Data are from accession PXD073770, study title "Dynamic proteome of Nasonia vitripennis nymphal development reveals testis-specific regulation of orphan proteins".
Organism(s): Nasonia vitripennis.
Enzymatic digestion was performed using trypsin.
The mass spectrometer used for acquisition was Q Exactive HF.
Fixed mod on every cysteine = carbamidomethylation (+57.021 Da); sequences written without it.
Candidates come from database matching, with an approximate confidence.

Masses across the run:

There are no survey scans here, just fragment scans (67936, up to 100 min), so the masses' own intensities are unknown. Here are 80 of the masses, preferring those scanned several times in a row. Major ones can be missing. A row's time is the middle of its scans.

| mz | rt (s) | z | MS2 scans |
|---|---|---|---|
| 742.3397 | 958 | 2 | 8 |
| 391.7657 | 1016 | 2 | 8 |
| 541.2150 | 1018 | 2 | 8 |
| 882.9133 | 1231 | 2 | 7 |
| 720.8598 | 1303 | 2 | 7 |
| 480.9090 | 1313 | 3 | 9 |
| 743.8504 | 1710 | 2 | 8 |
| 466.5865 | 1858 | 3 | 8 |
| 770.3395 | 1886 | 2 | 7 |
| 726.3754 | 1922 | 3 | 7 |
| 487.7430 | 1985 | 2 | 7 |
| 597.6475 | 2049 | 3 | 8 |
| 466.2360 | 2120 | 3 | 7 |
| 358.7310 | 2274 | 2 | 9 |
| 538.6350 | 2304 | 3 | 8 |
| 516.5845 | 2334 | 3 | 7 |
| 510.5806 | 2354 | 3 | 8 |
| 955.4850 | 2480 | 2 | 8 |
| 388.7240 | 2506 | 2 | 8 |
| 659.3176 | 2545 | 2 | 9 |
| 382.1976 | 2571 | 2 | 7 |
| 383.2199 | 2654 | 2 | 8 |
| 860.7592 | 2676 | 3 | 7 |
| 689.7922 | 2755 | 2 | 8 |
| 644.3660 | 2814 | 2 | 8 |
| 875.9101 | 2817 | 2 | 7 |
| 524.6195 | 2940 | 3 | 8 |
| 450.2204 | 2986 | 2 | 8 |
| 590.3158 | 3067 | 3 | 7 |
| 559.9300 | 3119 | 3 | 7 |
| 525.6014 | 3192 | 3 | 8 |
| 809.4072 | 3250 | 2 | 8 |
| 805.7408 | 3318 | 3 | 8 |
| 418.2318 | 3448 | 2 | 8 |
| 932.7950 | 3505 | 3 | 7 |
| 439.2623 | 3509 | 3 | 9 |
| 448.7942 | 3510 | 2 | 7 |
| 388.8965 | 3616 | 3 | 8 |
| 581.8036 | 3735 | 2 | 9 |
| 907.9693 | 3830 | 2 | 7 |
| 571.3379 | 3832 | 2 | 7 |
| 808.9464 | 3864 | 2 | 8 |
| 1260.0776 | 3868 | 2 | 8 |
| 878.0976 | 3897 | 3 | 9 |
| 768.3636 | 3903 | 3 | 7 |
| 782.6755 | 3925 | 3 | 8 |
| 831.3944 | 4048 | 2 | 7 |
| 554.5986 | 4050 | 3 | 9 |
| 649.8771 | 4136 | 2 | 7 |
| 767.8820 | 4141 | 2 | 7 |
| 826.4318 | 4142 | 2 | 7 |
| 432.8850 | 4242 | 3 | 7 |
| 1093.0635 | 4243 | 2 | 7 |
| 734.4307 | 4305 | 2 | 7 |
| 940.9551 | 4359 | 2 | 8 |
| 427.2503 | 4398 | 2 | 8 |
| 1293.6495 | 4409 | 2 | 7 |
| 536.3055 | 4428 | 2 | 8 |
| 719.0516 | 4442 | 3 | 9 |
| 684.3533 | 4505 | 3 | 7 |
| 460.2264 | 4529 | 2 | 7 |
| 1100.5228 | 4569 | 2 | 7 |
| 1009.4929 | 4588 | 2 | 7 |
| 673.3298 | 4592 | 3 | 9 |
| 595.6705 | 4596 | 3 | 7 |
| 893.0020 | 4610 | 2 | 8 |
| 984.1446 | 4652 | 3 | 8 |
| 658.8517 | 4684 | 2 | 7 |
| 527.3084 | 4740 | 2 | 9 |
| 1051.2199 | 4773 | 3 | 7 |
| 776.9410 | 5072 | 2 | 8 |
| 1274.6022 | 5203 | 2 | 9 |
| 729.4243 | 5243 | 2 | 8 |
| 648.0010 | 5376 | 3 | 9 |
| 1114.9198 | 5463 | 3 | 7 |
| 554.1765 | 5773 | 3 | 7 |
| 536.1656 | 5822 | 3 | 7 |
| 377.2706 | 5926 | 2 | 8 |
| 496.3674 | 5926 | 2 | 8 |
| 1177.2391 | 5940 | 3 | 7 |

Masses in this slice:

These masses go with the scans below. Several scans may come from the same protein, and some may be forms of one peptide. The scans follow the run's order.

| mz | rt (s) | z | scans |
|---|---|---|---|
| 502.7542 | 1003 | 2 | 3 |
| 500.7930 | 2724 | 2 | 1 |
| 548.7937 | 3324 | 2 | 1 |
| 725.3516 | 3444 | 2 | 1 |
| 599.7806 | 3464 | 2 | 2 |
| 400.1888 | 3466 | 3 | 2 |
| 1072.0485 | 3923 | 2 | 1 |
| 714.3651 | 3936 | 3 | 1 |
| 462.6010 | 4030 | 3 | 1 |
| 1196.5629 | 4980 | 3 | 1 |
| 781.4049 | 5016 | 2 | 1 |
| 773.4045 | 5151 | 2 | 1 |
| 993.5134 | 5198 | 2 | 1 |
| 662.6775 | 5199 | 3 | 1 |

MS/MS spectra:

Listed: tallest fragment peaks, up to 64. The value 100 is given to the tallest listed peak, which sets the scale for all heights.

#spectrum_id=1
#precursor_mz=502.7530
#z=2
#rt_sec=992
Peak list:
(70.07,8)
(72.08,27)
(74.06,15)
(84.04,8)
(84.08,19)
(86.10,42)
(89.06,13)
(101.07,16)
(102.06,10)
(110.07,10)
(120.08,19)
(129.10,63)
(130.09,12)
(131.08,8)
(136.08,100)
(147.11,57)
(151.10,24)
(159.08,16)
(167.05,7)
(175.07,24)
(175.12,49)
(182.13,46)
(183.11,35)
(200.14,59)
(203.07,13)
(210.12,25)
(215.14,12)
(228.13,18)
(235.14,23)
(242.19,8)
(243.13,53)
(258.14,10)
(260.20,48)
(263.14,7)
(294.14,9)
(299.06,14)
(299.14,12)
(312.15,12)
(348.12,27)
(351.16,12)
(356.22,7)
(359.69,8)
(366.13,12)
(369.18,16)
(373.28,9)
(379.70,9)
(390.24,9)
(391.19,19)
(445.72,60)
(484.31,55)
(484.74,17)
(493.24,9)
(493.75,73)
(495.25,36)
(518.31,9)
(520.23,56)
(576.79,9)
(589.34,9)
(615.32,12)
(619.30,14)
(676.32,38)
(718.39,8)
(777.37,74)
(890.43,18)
Ions assigned:
ion	m/z
y_7	777.37
precursor-H2O++	493.75
a_2	200.14
y_4	520.23
y_1	175.12
y_6	676.32
immonium V	72.08
b_2-H2O	210.12
y_3	391.19
b_2	228.13
a_1	101.07
b_4-NH3	369.18
immonium T	74.06
y_5	619.30
b_3-NH3	312.15
int(VTG)	258.14
immonium E	102.06
immonium E-H2O	84.04
ID: QVTGVETDR
How sure: confident, 99%
Protein: Sarcosine dehydrogenase (A0A7M7H5V6)

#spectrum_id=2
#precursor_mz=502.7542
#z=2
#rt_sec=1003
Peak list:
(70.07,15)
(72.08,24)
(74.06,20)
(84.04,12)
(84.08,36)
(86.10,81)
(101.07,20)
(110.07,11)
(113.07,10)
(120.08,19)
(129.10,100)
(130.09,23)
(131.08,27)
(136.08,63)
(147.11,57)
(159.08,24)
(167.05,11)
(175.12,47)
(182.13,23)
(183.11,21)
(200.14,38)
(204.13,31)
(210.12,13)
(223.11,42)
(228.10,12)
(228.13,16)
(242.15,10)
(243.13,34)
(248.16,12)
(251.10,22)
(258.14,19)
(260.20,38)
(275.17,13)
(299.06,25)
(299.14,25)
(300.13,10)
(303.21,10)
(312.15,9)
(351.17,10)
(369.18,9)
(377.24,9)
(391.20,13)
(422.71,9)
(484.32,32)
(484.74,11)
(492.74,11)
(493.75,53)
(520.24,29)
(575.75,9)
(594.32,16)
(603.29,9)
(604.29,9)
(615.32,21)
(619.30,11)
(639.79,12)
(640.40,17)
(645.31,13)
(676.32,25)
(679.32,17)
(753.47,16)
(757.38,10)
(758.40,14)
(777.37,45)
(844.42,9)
The same precursor as scan 1 and at about the same time. Shared peaks include that scan's b_2, y_1, y_3, y_4, y_5, y_6 and y_7.
Ions assigned:
ion	m/z
precursor-H2O++	493.75
y_1	175.12
y_7	777.37
a_2	200.14
y_4	520.24
y_6	676.32
immonium V	72.08
immonium T	74.06
a_1	101.07
int(VTG)	258.14
b_2	228.13
y_3	391.20
b_2-H2O	210.12
immonium E-H2O	84.04
y_5	619.30
b_4-NH3	369.18
b_3-NH3	312.15
ID: QVTGVETDR
How sure: confident, 99%
Protein: Sarcosine dehydrogenase (A0A7M7H5V6)

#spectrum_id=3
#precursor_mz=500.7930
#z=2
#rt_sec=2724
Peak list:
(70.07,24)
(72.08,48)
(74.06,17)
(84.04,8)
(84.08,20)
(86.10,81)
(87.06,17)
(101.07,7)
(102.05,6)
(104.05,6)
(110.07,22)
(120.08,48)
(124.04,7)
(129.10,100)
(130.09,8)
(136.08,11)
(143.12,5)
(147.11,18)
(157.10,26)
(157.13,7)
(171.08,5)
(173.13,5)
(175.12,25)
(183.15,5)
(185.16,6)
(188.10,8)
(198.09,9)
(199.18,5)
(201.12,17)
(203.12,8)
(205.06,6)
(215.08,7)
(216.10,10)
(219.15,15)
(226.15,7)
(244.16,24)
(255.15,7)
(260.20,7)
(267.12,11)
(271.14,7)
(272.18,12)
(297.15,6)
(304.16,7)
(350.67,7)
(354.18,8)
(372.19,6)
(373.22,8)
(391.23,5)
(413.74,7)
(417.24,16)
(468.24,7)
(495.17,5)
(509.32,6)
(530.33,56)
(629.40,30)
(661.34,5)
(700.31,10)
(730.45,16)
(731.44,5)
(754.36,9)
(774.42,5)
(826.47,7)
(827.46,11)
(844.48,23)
Ions assigned:
ion	m/z
a_2	129.10
immonium L/I	86.10
y_4	530.33
immonium V	72.08
y_5	629.40
b_2	157.10
y_1	175.12
y_7	844.48
immonium N	87.06
immonium T	74.06
int(TV)	201.12
y_6	730.45
y_3	417.24
y_7-NH3	827.46
int(NT)	216.10
int(NT-H2O)	198.09
b_4-H2O	354.18
int(NT-CO)	188.10
immonium E-H2O	84.04
y_7-H2O++	413.74
b_3	271.14
y_2	304.16
b_4	372.19
immonium E	102.05
int(TV-CO)	173.13
ID: GVNTVLLER
How sure: confident, 99%
Protein: Sarcosine dehydrogenase (A0A7M7H5V6)

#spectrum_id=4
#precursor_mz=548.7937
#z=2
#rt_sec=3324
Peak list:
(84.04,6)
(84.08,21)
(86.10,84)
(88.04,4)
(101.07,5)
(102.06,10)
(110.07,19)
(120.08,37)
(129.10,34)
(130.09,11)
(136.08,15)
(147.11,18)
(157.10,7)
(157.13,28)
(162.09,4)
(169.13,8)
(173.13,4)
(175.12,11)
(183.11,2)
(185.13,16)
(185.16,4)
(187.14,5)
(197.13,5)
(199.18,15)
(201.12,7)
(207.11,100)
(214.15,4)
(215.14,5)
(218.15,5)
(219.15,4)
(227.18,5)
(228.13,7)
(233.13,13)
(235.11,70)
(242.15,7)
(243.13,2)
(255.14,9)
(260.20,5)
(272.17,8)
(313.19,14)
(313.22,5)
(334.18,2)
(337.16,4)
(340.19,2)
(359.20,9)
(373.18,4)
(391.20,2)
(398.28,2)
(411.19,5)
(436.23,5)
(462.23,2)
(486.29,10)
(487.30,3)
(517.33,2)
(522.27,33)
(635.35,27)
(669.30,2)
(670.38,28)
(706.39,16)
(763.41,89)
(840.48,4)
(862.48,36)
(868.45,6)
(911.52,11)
Ions assigned:
ion	m/z
a_2	207.11
y_7	763.41
immonium L/I	86.10
b_2	235.11
immonium F	120.08
y_8	862.48
int(VG-CO)	129.10
y_4	522.27
int(AI-CO)	157.13
y_5	635.35
y_6	706.39
int(AI)	185.13
immonium Y	136.08
y_1	175.12
y_3	359.20
y_2-NH3	255.14
y_2	272.17
int(VG)	157.10
int(VGA)	228.13
int(GAI)	242.15
b_4-H2O	373.18
b_5	462.23
b_3	334.18
b_4	391.20
ID: SFVGAIYSPR
How sure: confident, 99%
Protein: Sarcosine dehydrogenase (A0A7M7H5V6)

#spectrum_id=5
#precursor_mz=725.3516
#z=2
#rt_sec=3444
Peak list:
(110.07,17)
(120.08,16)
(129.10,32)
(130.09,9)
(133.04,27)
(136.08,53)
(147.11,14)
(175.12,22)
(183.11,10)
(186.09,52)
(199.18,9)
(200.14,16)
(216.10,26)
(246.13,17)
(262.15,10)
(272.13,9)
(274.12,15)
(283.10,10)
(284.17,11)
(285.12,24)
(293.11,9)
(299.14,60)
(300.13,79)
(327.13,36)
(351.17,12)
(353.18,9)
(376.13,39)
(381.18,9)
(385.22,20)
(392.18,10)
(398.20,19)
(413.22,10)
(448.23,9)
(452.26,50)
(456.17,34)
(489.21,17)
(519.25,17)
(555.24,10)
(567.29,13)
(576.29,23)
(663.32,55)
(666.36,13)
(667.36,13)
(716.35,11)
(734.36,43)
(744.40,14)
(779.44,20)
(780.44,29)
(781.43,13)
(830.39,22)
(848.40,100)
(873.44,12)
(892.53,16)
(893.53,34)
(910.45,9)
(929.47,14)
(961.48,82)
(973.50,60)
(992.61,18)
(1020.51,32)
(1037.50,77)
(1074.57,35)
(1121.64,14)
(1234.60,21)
Ions assigned:
ion	m/z
y_8	848.40
y_9	961.48
y_6	663.32
y_7	734.36
b_3	376.13
y_10	1074.57
immonium C(cam)	133.04
b_2	216.10
y_5	576.29
y_1	175.12
y_8-H2O	830.39
y_11	1234.60
b_4	489.21
y_2	262.15
y_3	448.23
ID: TNCLLNASGAWSR
How sure: confident, 99%
Protein: Sarcosine dehydrogenase (A0A7M7H5V6)
Probable co-eluting peptide: YYEVILVDPAHK, charge 2, m/z 723.88; its peaks: y_1 147.11, y_2 284.17, b_2 327.13, y_4 452.26, b_3 456.17, b_4 555.24, y_5 567.29, y_6 666.36, y_7 779.44

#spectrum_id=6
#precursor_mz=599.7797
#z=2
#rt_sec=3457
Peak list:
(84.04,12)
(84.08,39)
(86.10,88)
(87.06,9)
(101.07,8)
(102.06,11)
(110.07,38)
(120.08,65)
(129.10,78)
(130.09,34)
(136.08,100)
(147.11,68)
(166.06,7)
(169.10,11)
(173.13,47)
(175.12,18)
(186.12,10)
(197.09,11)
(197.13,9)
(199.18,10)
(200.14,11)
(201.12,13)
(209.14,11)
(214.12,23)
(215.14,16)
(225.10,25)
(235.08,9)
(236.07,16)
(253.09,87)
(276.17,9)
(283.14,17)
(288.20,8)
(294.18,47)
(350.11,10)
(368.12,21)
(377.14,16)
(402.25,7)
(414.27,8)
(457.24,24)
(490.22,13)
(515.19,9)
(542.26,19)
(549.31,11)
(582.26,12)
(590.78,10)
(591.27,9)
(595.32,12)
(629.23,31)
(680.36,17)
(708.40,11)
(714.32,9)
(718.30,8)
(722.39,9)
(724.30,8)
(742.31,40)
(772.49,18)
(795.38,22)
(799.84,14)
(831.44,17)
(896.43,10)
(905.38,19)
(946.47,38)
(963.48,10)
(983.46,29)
Ions assigned:
ion	m/z
immonium Y	136.08
immonium L/I	86.10
b_2	253.09
y_1-H2O	129.10
y_1	147.11
immonium F	120.08
y_2	294.18
b_6	742.31
immonium K-NH3	84.08
immonium H	110.07
y_7	946.47
y_1-NH3	130.09
b_5	629.23
a_2	225.10
y_3	457.24
b_3	368.12
b_7	905.38
y_8++	542.26
y_6	831.44
int(DFN)	377.14
precursor-H2O++	590.78
b_3-H2O	350.11
precursor-NH3++	591.27
b_4	515.19
y_2-H2O	276.17
immonium N	87.06
b_2-H2O	235.08
a_6	714.32
b_6-H2O	724.30
ID: DHDFNIYFK
How sure: confident, 99%
Protein: Sarcosine dehydrogenase (A0A7M7H5V6)

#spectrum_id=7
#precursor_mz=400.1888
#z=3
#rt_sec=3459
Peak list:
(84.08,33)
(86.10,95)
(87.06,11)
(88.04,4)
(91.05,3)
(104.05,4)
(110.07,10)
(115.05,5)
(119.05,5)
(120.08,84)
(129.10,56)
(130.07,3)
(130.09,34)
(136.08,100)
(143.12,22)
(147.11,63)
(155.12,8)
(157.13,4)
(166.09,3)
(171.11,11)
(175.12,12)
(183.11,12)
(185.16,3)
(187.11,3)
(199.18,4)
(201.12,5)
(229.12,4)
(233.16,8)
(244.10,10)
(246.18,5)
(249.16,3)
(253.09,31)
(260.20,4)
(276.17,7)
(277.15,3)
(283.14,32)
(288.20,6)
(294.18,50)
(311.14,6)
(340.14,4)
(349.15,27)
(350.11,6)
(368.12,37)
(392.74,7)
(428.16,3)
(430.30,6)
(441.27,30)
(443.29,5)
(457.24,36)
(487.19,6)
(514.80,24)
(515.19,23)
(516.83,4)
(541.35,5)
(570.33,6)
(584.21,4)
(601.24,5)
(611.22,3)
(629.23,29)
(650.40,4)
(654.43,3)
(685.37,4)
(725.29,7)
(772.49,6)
The same neutral mass as scan 6, at another charge and at about the same time. Recurring here: that scan's b_2, b_3, b_4, b_5, y_1, y_2 and y_3.
Ions assigned:
ion	m/z
immonium Y	136.08
immonium L/I	86.10
immonium F	120.08
y_1	147.11
y_1-H2O	129.10
y_2	294.18
b_3	368.12
y_3	457.24
y_1-NH3	130.09
immonium K-NH3	84.08
int(YF-CO)	283.14
b_2	253.09
b_5	629.23
b_4	515.19
immonium N	87.06
immonium H	110.07
y_2-H2O	276.17
b_6-NH3	725.29
a_4	487.19
b_3-H2O	350.11
y_4	570.33
int(YF)	311.14
a_5	601.24
a_1	88.04
y_2-NH3	277.15
b_5-H2O	611.22
ID: DHDFNIYFK
How sure: confident, 99%
Protein: Sarcosine dehydrogenase (A0A7M7H5V6)

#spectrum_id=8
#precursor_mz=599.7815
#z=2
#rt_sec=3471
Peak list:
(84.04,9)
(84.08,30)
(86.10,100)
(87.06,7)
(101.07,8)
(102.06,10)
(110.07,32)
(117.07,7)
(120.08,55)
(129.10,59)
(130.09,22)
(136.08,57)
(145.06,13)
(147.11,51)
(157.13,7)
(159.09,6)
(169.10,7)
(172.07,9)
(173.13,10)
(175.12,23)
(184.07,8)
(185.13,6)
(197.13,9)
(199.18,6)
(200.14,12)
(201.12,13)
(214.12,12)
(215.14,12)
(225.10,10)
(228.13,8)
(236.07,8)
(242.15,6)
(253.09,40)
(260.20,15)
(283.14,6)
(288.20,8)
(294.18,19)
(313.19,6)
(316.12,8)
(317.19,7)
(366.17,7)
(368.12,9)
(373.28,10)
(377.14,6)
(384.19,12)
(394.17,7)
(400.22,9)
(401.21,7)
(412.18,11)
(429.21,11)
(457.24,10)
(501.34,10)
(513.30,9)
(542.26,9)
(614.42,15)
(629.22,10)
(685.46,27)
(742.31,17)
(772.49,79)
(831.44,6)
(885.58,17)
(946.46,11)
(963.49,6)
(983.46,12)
The same precursor as scan 6 and at about the same time. Recurring here: scan 6's b_3, b_6, y_1, y_2, y_3, y_6, y_7 and y_8++.
Ions assigned:
ion	m/z
immonium L/I	86.10
y_1-H2O	129.10
immonium Y	136.08
immonium F	120.08
y_1	147.11
b_2	253.09
immonium H	110.07
immonium K-NH3	84.08
y_1-NH3	130.09
y_2	294.18
b_6	742.31
int(NI-CO)	200.14
y_7	946.46
a_2	225.10
y_3	457.24
b_3	368.12
y_8++	542.26
int(NI)	228.13
immonium N	87.06
y_6	831.44
int(DFN)	377.14
ID: DHDFNIYFK
How sure: confident, 99%
Protein: Sarcosine dehydrogenase (A0A7M7H5V6)

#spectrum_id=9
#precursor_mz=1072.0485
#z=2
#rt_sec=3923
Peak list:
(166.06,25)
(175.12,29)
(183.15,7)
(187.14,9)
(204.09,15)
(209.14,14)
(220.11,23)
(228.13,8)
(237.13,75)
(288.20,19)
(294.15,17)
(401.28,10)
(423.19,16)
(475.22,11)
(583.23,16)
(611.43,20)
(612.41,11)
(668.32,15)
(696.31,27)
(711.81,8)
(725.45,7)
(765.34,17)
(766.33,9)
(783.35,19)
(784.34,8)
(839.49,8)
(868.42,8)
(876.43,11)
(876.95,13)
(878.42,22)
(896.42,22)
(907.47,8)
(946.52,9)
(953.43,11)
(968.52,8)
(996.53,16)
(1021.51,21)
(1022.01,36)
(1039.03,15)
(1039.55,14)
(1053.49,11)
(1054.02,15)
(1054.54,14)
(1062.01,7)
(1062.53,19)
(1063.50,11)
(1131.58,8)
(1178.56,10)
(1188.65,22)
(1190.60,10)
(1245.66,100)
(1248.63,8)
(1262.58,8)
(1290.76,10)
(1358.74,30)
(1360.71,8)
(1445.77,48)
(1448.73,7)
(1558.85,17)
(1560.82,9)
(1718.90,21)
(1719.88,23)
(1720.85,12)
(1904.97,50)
Ions assigned:
ion	m/z
y_11	1245.66
b_2	237.13
y_17	1904.97
y_13	1445.77
y_18++ isotope	1022.01
y_12	1358.74
y_1	175.12
b_6	696.31
b_8	896.42
b_8-H2O	878.42
y_10	1188.65
y_18++	1021.51
y_15	1718.90
y_5	611.43
precursor-NH3++	1062.53
b_7	783.35
y_2	288.20
y_14	1558.85
b_7-H2O	765.34
b_3	294.15
b_4	423.19
b_5	583.23
a_6	668.32
a_2	209.14
b_9	953.43
y_3	401.28
y_6	725.45
ID: VHGECLSIGGYENNPIILR selected as M+2
How sure: confident, 99%
Protein: Sarcosine dehydrogenase (A0A7M7H5V6)

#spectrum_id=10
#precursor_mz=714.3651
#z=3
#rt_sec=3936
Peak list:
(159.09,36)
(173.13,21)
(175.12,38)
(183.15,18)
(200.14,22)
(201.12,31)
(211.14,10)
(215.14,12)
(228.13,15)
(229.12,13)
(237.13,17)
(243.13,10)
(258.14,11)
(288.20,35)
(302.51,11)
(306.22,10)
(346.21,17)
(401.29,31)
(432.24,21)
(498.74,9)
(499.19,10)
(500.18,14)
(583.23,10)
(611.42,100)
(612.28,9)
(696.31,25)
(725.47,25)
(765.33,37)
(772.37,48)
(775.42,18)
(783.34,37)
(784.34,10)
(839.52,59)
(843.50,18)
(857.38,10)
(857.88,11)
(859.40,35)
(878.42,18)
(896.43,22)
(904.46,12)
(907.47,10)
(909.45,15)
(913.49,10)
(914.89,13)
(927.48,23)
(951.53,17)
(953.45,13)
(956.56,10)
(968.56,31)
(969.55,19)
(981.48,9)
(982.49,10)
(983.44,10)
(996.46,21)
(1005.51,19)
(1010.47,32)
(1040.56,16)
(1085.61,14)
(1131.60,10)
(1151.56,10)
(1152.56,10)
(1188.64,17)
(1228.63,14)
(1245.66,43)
Ions assigned:
ion	m/z
y_5	611.42
y_7	839.52
y_11	1245.66
y_1	175.12
b_7-H2O	765.33
b_7	783.34
y_2	288.20
b_10	1010.47
y_3	401.29
y_8	968.56
int(LS)	201.12
b_6	696.31
y_6	725.47
b_8	896.43
int(LS-CO)	173.13
b_8-H2O	878.42
int(PI-CO)	183.15
b_2	237.13
y_10	1188.64
y_8-NH3	951.53
int(IGG)	228.13
y_11-NH3	1228.63
b_9	953.45
int(SIG)	258.14
int(PI)	211.14
y_5++	306.22
b_5	583.23
ID: VHGECLSIGGYENNPIILR
How sure: confident, 99%
Protein: Sarcosine dehydrogenase (A0A7M7H5V6)

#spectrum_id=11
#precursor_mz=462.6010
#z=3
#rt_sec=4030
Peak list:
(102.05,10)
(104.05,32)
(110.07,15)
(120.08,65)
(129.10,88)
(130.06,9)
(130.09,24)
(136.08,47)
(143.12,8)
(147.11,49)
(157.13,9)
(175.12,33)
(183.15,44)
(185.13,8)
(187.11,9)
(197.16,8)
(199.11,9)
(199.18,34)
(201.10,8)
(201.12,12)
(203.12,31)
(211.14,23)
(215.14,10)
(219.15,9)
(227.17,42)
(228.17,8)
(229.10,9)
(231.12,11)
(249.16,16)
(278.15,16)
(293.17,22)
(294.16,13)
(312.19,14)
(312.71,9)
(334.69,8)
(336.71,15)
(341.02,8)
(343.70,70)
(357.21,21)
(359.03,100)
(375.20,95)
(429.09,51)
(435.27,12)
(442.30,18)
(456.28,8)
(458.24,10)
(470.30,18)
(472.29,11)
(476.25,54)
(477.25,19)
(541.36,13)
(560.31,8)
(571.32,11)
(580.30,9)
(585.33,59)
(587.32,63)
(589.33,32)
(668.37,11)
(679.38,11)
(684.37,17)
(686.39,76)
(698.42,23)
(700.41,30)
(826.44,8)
Ions assigned:
ion	m/z
y_3	375.20
y_1-H2O	129.10
y_6	686.39
y_6++	343.70
b_5	587.32
y_4	476.25
y_1	147.11
immonium M	104.05
y_5	589.33
a_2	203.12
b_6	700.41
y_1-NH3	130.09
int(KLD)	357.21
int(KLDI)	470.30
y_2	278.15
int(PLT)	312.19
b_5++	294.16
b_4	472.29
y_6-H2O	668.37
y_5-H2O	571.32
b_2	231.12
y_4-H2O	458.24
y_6-H2O++	334.69
int(VKLD)	456.28
ID: MVKLDIPLTPMK
How sure: confident, 99%
Protein: Sarcosine dehydrogenase (A0A7M7H5V6)

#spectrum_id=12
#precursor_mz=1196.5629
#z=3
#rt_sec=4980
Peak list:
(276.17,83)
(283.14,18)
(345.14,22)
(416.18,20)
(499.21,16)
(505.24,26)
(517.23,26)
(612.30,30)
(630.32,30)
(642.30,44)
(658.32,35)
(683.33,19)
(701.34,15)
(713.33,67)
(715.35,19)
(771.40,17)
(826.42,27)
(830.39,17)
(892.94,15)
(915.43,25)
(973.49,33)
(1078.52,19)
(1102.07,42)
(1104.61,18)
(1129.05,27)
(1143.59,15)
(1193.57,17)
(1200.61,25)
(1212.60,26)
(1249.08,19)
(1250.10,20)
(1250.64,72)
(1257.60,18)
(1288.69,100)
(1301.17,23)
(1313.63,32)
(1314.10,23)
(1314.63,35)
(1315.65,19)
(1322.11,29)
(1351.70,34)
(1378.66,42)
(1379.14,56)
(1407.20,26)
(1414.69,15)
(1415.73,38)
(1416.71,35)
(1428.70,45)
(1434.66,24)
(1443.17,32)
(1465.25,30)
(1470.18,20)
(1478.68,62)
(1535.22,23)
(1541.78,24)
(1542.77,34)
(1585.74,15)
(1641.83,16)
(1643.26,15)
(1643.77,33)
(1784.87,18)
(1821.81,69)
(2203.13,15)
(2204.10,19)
Ions assigned:
ion	m/z
y_2	276.17
y_6	713.33
y_27++	1478.68
y_13	1428.70
y_5	642.30
y_25++	1378.66
y_14 isotope	1542.77
y_30++ isotope	1643.77
y_8	973.49
y_26++	1443.17
b_6	630.32
b_6-H2O	612.30
y_24++	1322.11
y_21++	1129.05
y_7	826.42
y_4	505.24
b_5	517.23
y_11	1200.61
y_14	1541.78
y_26-NH3++	1434.66
y_28++	1535.22
int(TQD)	345.14
b_4	416.18
y_27-NH3++	1470.18
y_23-NH3++	1249.08
b_7-H2O	683.33
y_20++	1078.52
y_16	1784.87
y_23++	1257.60
b_3-H2O	283.14
y_14++	771.40
b_8	830.39
y_22++	1193.57
b_5-H2O	499.21
b_7	701.34
y_29++	1585.74
y_10	1143.59
y_30++	1643.26
y_16++	892.94
ID: ATQDTLAELEQETGENAGWINNGGLFIAHNDTR selected as M+2
How sure: confident, 99%
Protein: Sarcosine dehydrogenase (A0A7M7H5V6)

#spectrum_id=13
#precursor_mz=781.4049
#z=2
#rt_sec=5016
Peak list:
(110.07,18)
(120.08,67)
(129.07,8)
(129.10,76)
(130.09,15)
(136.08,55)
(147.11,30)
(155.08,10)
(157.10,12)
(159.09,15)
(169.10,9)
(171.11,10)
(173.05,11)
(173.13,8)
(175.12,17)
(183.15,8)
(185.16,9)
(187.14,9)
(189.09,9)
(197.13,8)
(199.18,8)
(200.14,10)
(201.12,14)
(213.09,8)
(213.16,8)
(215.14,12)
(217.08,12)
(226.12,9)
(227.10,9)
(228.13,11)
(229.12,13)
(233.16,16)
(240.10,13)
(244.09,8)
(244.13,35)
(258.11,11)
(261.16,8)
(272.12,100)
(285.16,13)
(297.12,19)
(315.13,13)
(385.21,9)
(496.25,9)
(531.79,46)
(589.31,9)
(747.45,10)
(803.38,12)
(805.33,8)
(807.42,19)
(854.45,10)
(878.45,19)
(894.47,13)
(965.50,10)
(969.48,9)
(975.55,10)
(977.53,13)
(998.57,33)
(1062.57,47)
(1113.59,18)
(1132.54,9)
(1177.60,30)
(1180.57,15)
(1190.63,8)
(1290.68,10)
Ions assigned:
ion	m/z
b_3	272.12
y_1-H2O	129.10
y_10	1062.57
y_10++	531.79
a_3	244.13
y_10-CH4SO	998.57
y_1	147.11
y_11	1177.60
y_11-CH4SO	1113.59
y_1-NH3	130.09
y_8	894.47
b_2	173.05
y_12	1290.68
y_7	747.45
b_4	385.21
y_11++	589.31
ID: DGVIDPAM[Oxidation]MTAALIK
How sure: fairly confident, 90%
Other possibilities: DGVIDPAMM[Oxidation]TAALIK (doubtful, 10%)
These differ only in where the modification sits.
Protein: Sarcosine dehydrogenase (A0A7M7H5V6)

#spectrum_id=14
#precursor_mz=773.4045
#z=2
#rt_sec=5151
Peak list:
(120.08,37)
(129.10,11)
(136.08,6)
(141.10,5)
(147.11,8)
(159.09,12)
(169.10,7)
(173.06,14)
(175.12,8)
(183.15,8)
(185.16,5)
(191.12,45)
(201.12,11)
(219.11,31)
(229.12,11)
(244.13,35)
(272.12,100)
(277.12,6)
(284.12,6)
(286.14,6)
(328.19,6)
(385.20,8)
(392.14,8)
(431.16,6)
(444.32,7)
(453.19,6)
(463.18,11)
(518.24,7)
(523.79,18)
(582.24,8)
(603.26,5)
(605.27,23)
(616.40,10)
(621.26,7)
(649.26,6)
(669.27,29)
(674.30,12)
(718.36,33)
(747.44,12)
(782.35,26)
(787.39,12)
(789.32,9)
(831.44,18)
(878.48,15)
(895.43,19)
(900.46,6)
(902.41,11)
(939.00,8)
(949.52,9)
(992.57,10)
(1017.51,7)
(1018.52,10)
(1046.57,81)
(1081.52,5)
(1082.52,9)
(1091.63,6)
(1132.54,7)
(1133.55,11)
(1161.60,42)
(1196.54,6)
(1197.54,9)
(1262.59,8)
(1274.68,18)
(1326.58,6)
Compared with scan 13, the neutral mass is about 16.00 Da lighter. The peaks in common include scan 13's b_2, b_3, b_4, y_1 and y_7. Moved by the same mass, divided by the ion's charge: that scan's y_8 to 878.48, y_10 to 1046.57, y_10++ to 523.79, y_11 to 1161.60, y_12 to 1274.68.
Ions assigned:
ion	m/z
b_3	272.12
y_10	1046.57
y_11	1161.60
a_3	244.13
y_12	1274.68
y_10++	523.79
y_8	878.48
b_2	173.06
y_7	747.44
y_1-H2O	129.10
y_6	616.40
y_9	949.52
b_4	385.20
y_1	147.11
y_4	444.32
int(VID)	328.19
int(DPA)	284.12
int(PAMMTA)	603.26
ID: DGVIDPAMMTAALIK
How sure: confident, 99%
Protein: Sarcosine dehydrogenase (A0A7M7H5V6)
Probable co-eluting peptide: AFEDWLLSEMM[Oxidation]R, charge 2, m/z 772.35; its peaks: y_1 175.12, b_2 219.11, y_3 453.19, b_4 463.18, y_4 582.24, b_5 649.26, y_5 669.27, y_6 782.35, y_7 895.43, y_9 1196.54

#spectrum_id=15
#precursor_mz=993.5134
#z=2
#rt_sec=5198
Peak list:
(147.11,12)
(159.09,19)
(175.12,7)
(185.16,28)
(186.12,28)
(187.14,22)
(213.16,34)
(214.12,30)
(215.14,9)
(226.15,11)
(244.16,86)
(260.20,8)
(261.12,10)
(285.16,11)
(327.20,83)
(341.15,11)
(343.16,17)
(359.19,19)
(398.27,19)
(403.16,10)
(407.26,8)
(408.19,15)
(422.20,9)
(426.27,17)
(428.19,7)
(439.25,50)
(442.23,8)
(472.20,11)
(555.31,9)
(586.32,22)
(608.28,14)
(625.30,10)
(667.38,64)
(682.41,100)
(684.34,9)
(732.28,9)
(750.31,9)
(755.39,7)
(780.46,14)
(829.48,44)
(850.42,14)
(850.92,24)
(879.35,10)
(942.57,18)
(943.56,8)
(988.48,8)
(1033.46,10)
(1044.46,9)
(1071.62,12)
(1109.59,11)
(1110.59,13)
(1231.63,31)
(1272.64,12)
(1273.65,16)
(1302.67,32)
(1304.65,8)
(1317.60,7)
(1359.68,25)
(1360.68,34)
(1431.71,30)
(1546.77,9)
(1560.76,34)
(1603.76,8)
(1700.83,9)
Ions assigned:
ion	m/z
y_6	682.41
y_2	244.16
b_3	327.20
int(PLLD)	439.25
y_7	829.48
y_13	1560.76
b_2	213.16
y_11	1302.67
y_10	1231.63
int(VN)	214.12
y_12	1431.71
a_2	185.16
int(VN-CO)	186.12
y_3	359.19
a_4	398.27
y_8	942.57
int(NVE)	343.16
b_4	426.27
y_1	147.11
y_2-H2O	226.15
int(NVEE)	472.20
int(CEL)	403.16
b_9	1044.46
b_5	555.31
int(VNVE)	442.23
b_7	755.39
ID: IVNVEEACELFPLLDPK
How sure: confident, 99%
Protein: Sarcosine dehydrogenase (A0A7M7H5V6)

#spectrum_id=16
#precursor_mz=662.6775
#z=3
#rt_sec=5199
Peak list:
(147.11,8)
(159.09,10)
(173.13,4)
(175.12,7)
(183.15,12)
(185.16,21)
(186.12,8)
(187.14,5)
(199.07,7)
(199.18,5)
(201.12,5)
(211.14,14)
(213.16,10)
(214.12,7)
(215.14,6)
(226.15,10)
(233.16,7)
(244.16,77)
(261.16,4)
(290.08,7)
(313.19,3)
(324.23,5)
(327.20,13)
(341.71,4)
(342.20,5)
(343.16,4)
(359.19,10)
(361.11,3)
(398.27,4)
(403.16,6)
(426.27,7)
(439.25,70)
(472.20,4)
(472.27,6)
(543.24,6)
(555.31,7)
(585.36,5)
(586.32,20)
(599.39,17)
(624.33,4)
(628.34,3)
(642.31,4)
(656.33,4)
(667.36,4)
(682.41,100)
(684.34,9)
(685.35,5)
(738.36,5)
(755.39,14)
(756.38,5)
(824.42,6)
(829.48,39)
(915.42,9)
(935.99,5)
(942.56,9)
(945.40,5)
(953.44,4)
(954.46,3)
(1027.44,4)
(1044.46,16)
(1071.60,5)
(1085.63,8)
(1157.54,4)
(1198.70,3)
Same neutral mass as scan 15, at another charge and at about the same time. Shared peaks include scan 15's b_7, b_9, y_1, y_2, y_3, y_6, y_7 and y_8.
Ions assigned:
ion	m/z
y_6	682.41
y_2	244.16
int(PLLD)	439.25
y_7	829.48
a_2	185.16
b_9	1044.46
b_7	755.39
int(PL)	211.14
b_3	327.20
int(PL-CO)	183.15
y_2-H2O	226.15
y_3	359.19
b_2	213.16
b_8	915.42
y_8	942.56
y_1	147.11
int(VN-CO)	186.12
int(CE)	290.08
int(LF-CO)	233.16
b_4	426.27
b_5	555.31
int(VN)	214.12
y_4	472.27
int(CEL)	403.16
b_7-NH3	738.36
y_5	585.36
int(PLL)	324.23
int(LLD)	342.20
y_9	1071.60
b_10	1157.54
a_4	398.27
b_9-NH3	1027.44
y_6++	341.71
int(NVEE)	472.20
int(NVE)	343.16
int(LF)	261.16
int(VNV)	313.19
int(EAC)	361.11
ID: IVNVEEACELFPLLDPK
How sure: confident, 99%
Protein: Sarcosine dehydrogenase (A0A7M7H5V6)

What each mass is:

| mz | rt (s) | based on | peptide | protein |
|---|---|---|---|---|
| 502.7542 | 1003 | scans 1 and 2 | QVTGVETDR | Sarcosine dehydrogenase (A0A7M7H5V6) |
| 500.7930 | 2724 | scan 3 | GVNTVLLER | Sarcosine dehydrogenase (A0A7M7H5V6) |
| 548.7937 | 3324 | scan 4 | SFVGAIYSPR | Sarcosine dehydrogenase (A0A7M7H5V6) |
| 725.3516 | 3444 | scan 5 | TNCLLNASGAWSR | Sarcosine dehydrogenase (A0A7M7H5V6) |
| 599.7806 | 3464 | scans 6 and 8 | DHDFNIYFK | Sarcosine dehydrogenase (A0A7M7H5V6) |
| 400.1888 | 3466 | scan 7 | DHDFNIYFK | Sarcosine dehydrogenase (A0A7M7H5V6) |
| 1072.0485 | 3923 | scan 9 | VHGECLSIGGYENNPIILR selected as M+2 | Sarcosine dehydrogenase (A0A7M7H5V6) |
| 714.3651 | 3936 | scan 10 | VHGECLSIGGYENNPIILR | Sarcosine dehydrogenase (A0A7M7H5V6) |
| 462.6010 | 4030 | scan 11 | MVKLDIPLTPMK | Sarcosine dehydrogenase (A0A7M7H5V6) |
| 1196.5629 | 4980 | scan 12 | ATQDTLAELEQETGENAGWINNGGLFIAHNDTR selected as M+2 | Sarcosine dehydrogenase (A0A7M7H5V6) |
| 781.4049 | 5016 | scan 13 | DGVIDPAM[Oxidation]MTAALIK (site uncertain) | Sarcosine dehydrogenase (A0A7M7H5V6) |
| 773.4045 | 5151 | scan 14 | DGVIDPAMMTAALIK | Sarcosine dehydrogenase (A0A7M7H5V6) |
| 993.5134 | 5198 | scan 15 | IVNVEEACELFPLLDPK | Sarcosine dehydrogenase (A0A7M7H5V6) |
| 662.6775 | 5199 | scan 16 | IVNVEEACELFPLLDPK | Sarcosine dehydrogenase (A0A7M7H5V6) |

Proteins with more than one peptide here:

- Scans 1, 2, 3, 4, 5, 6, 7, 8, 9, 10, 11, 12, 13, 14, 15 and 16: 10 peptides of Sarcosine dehydrogenase (A0A7M7H5V6). These scans cover residues 112-120, 150-182, 202-243, 272-280, 285-297, 302-313 and 333-360 of its 939 residues.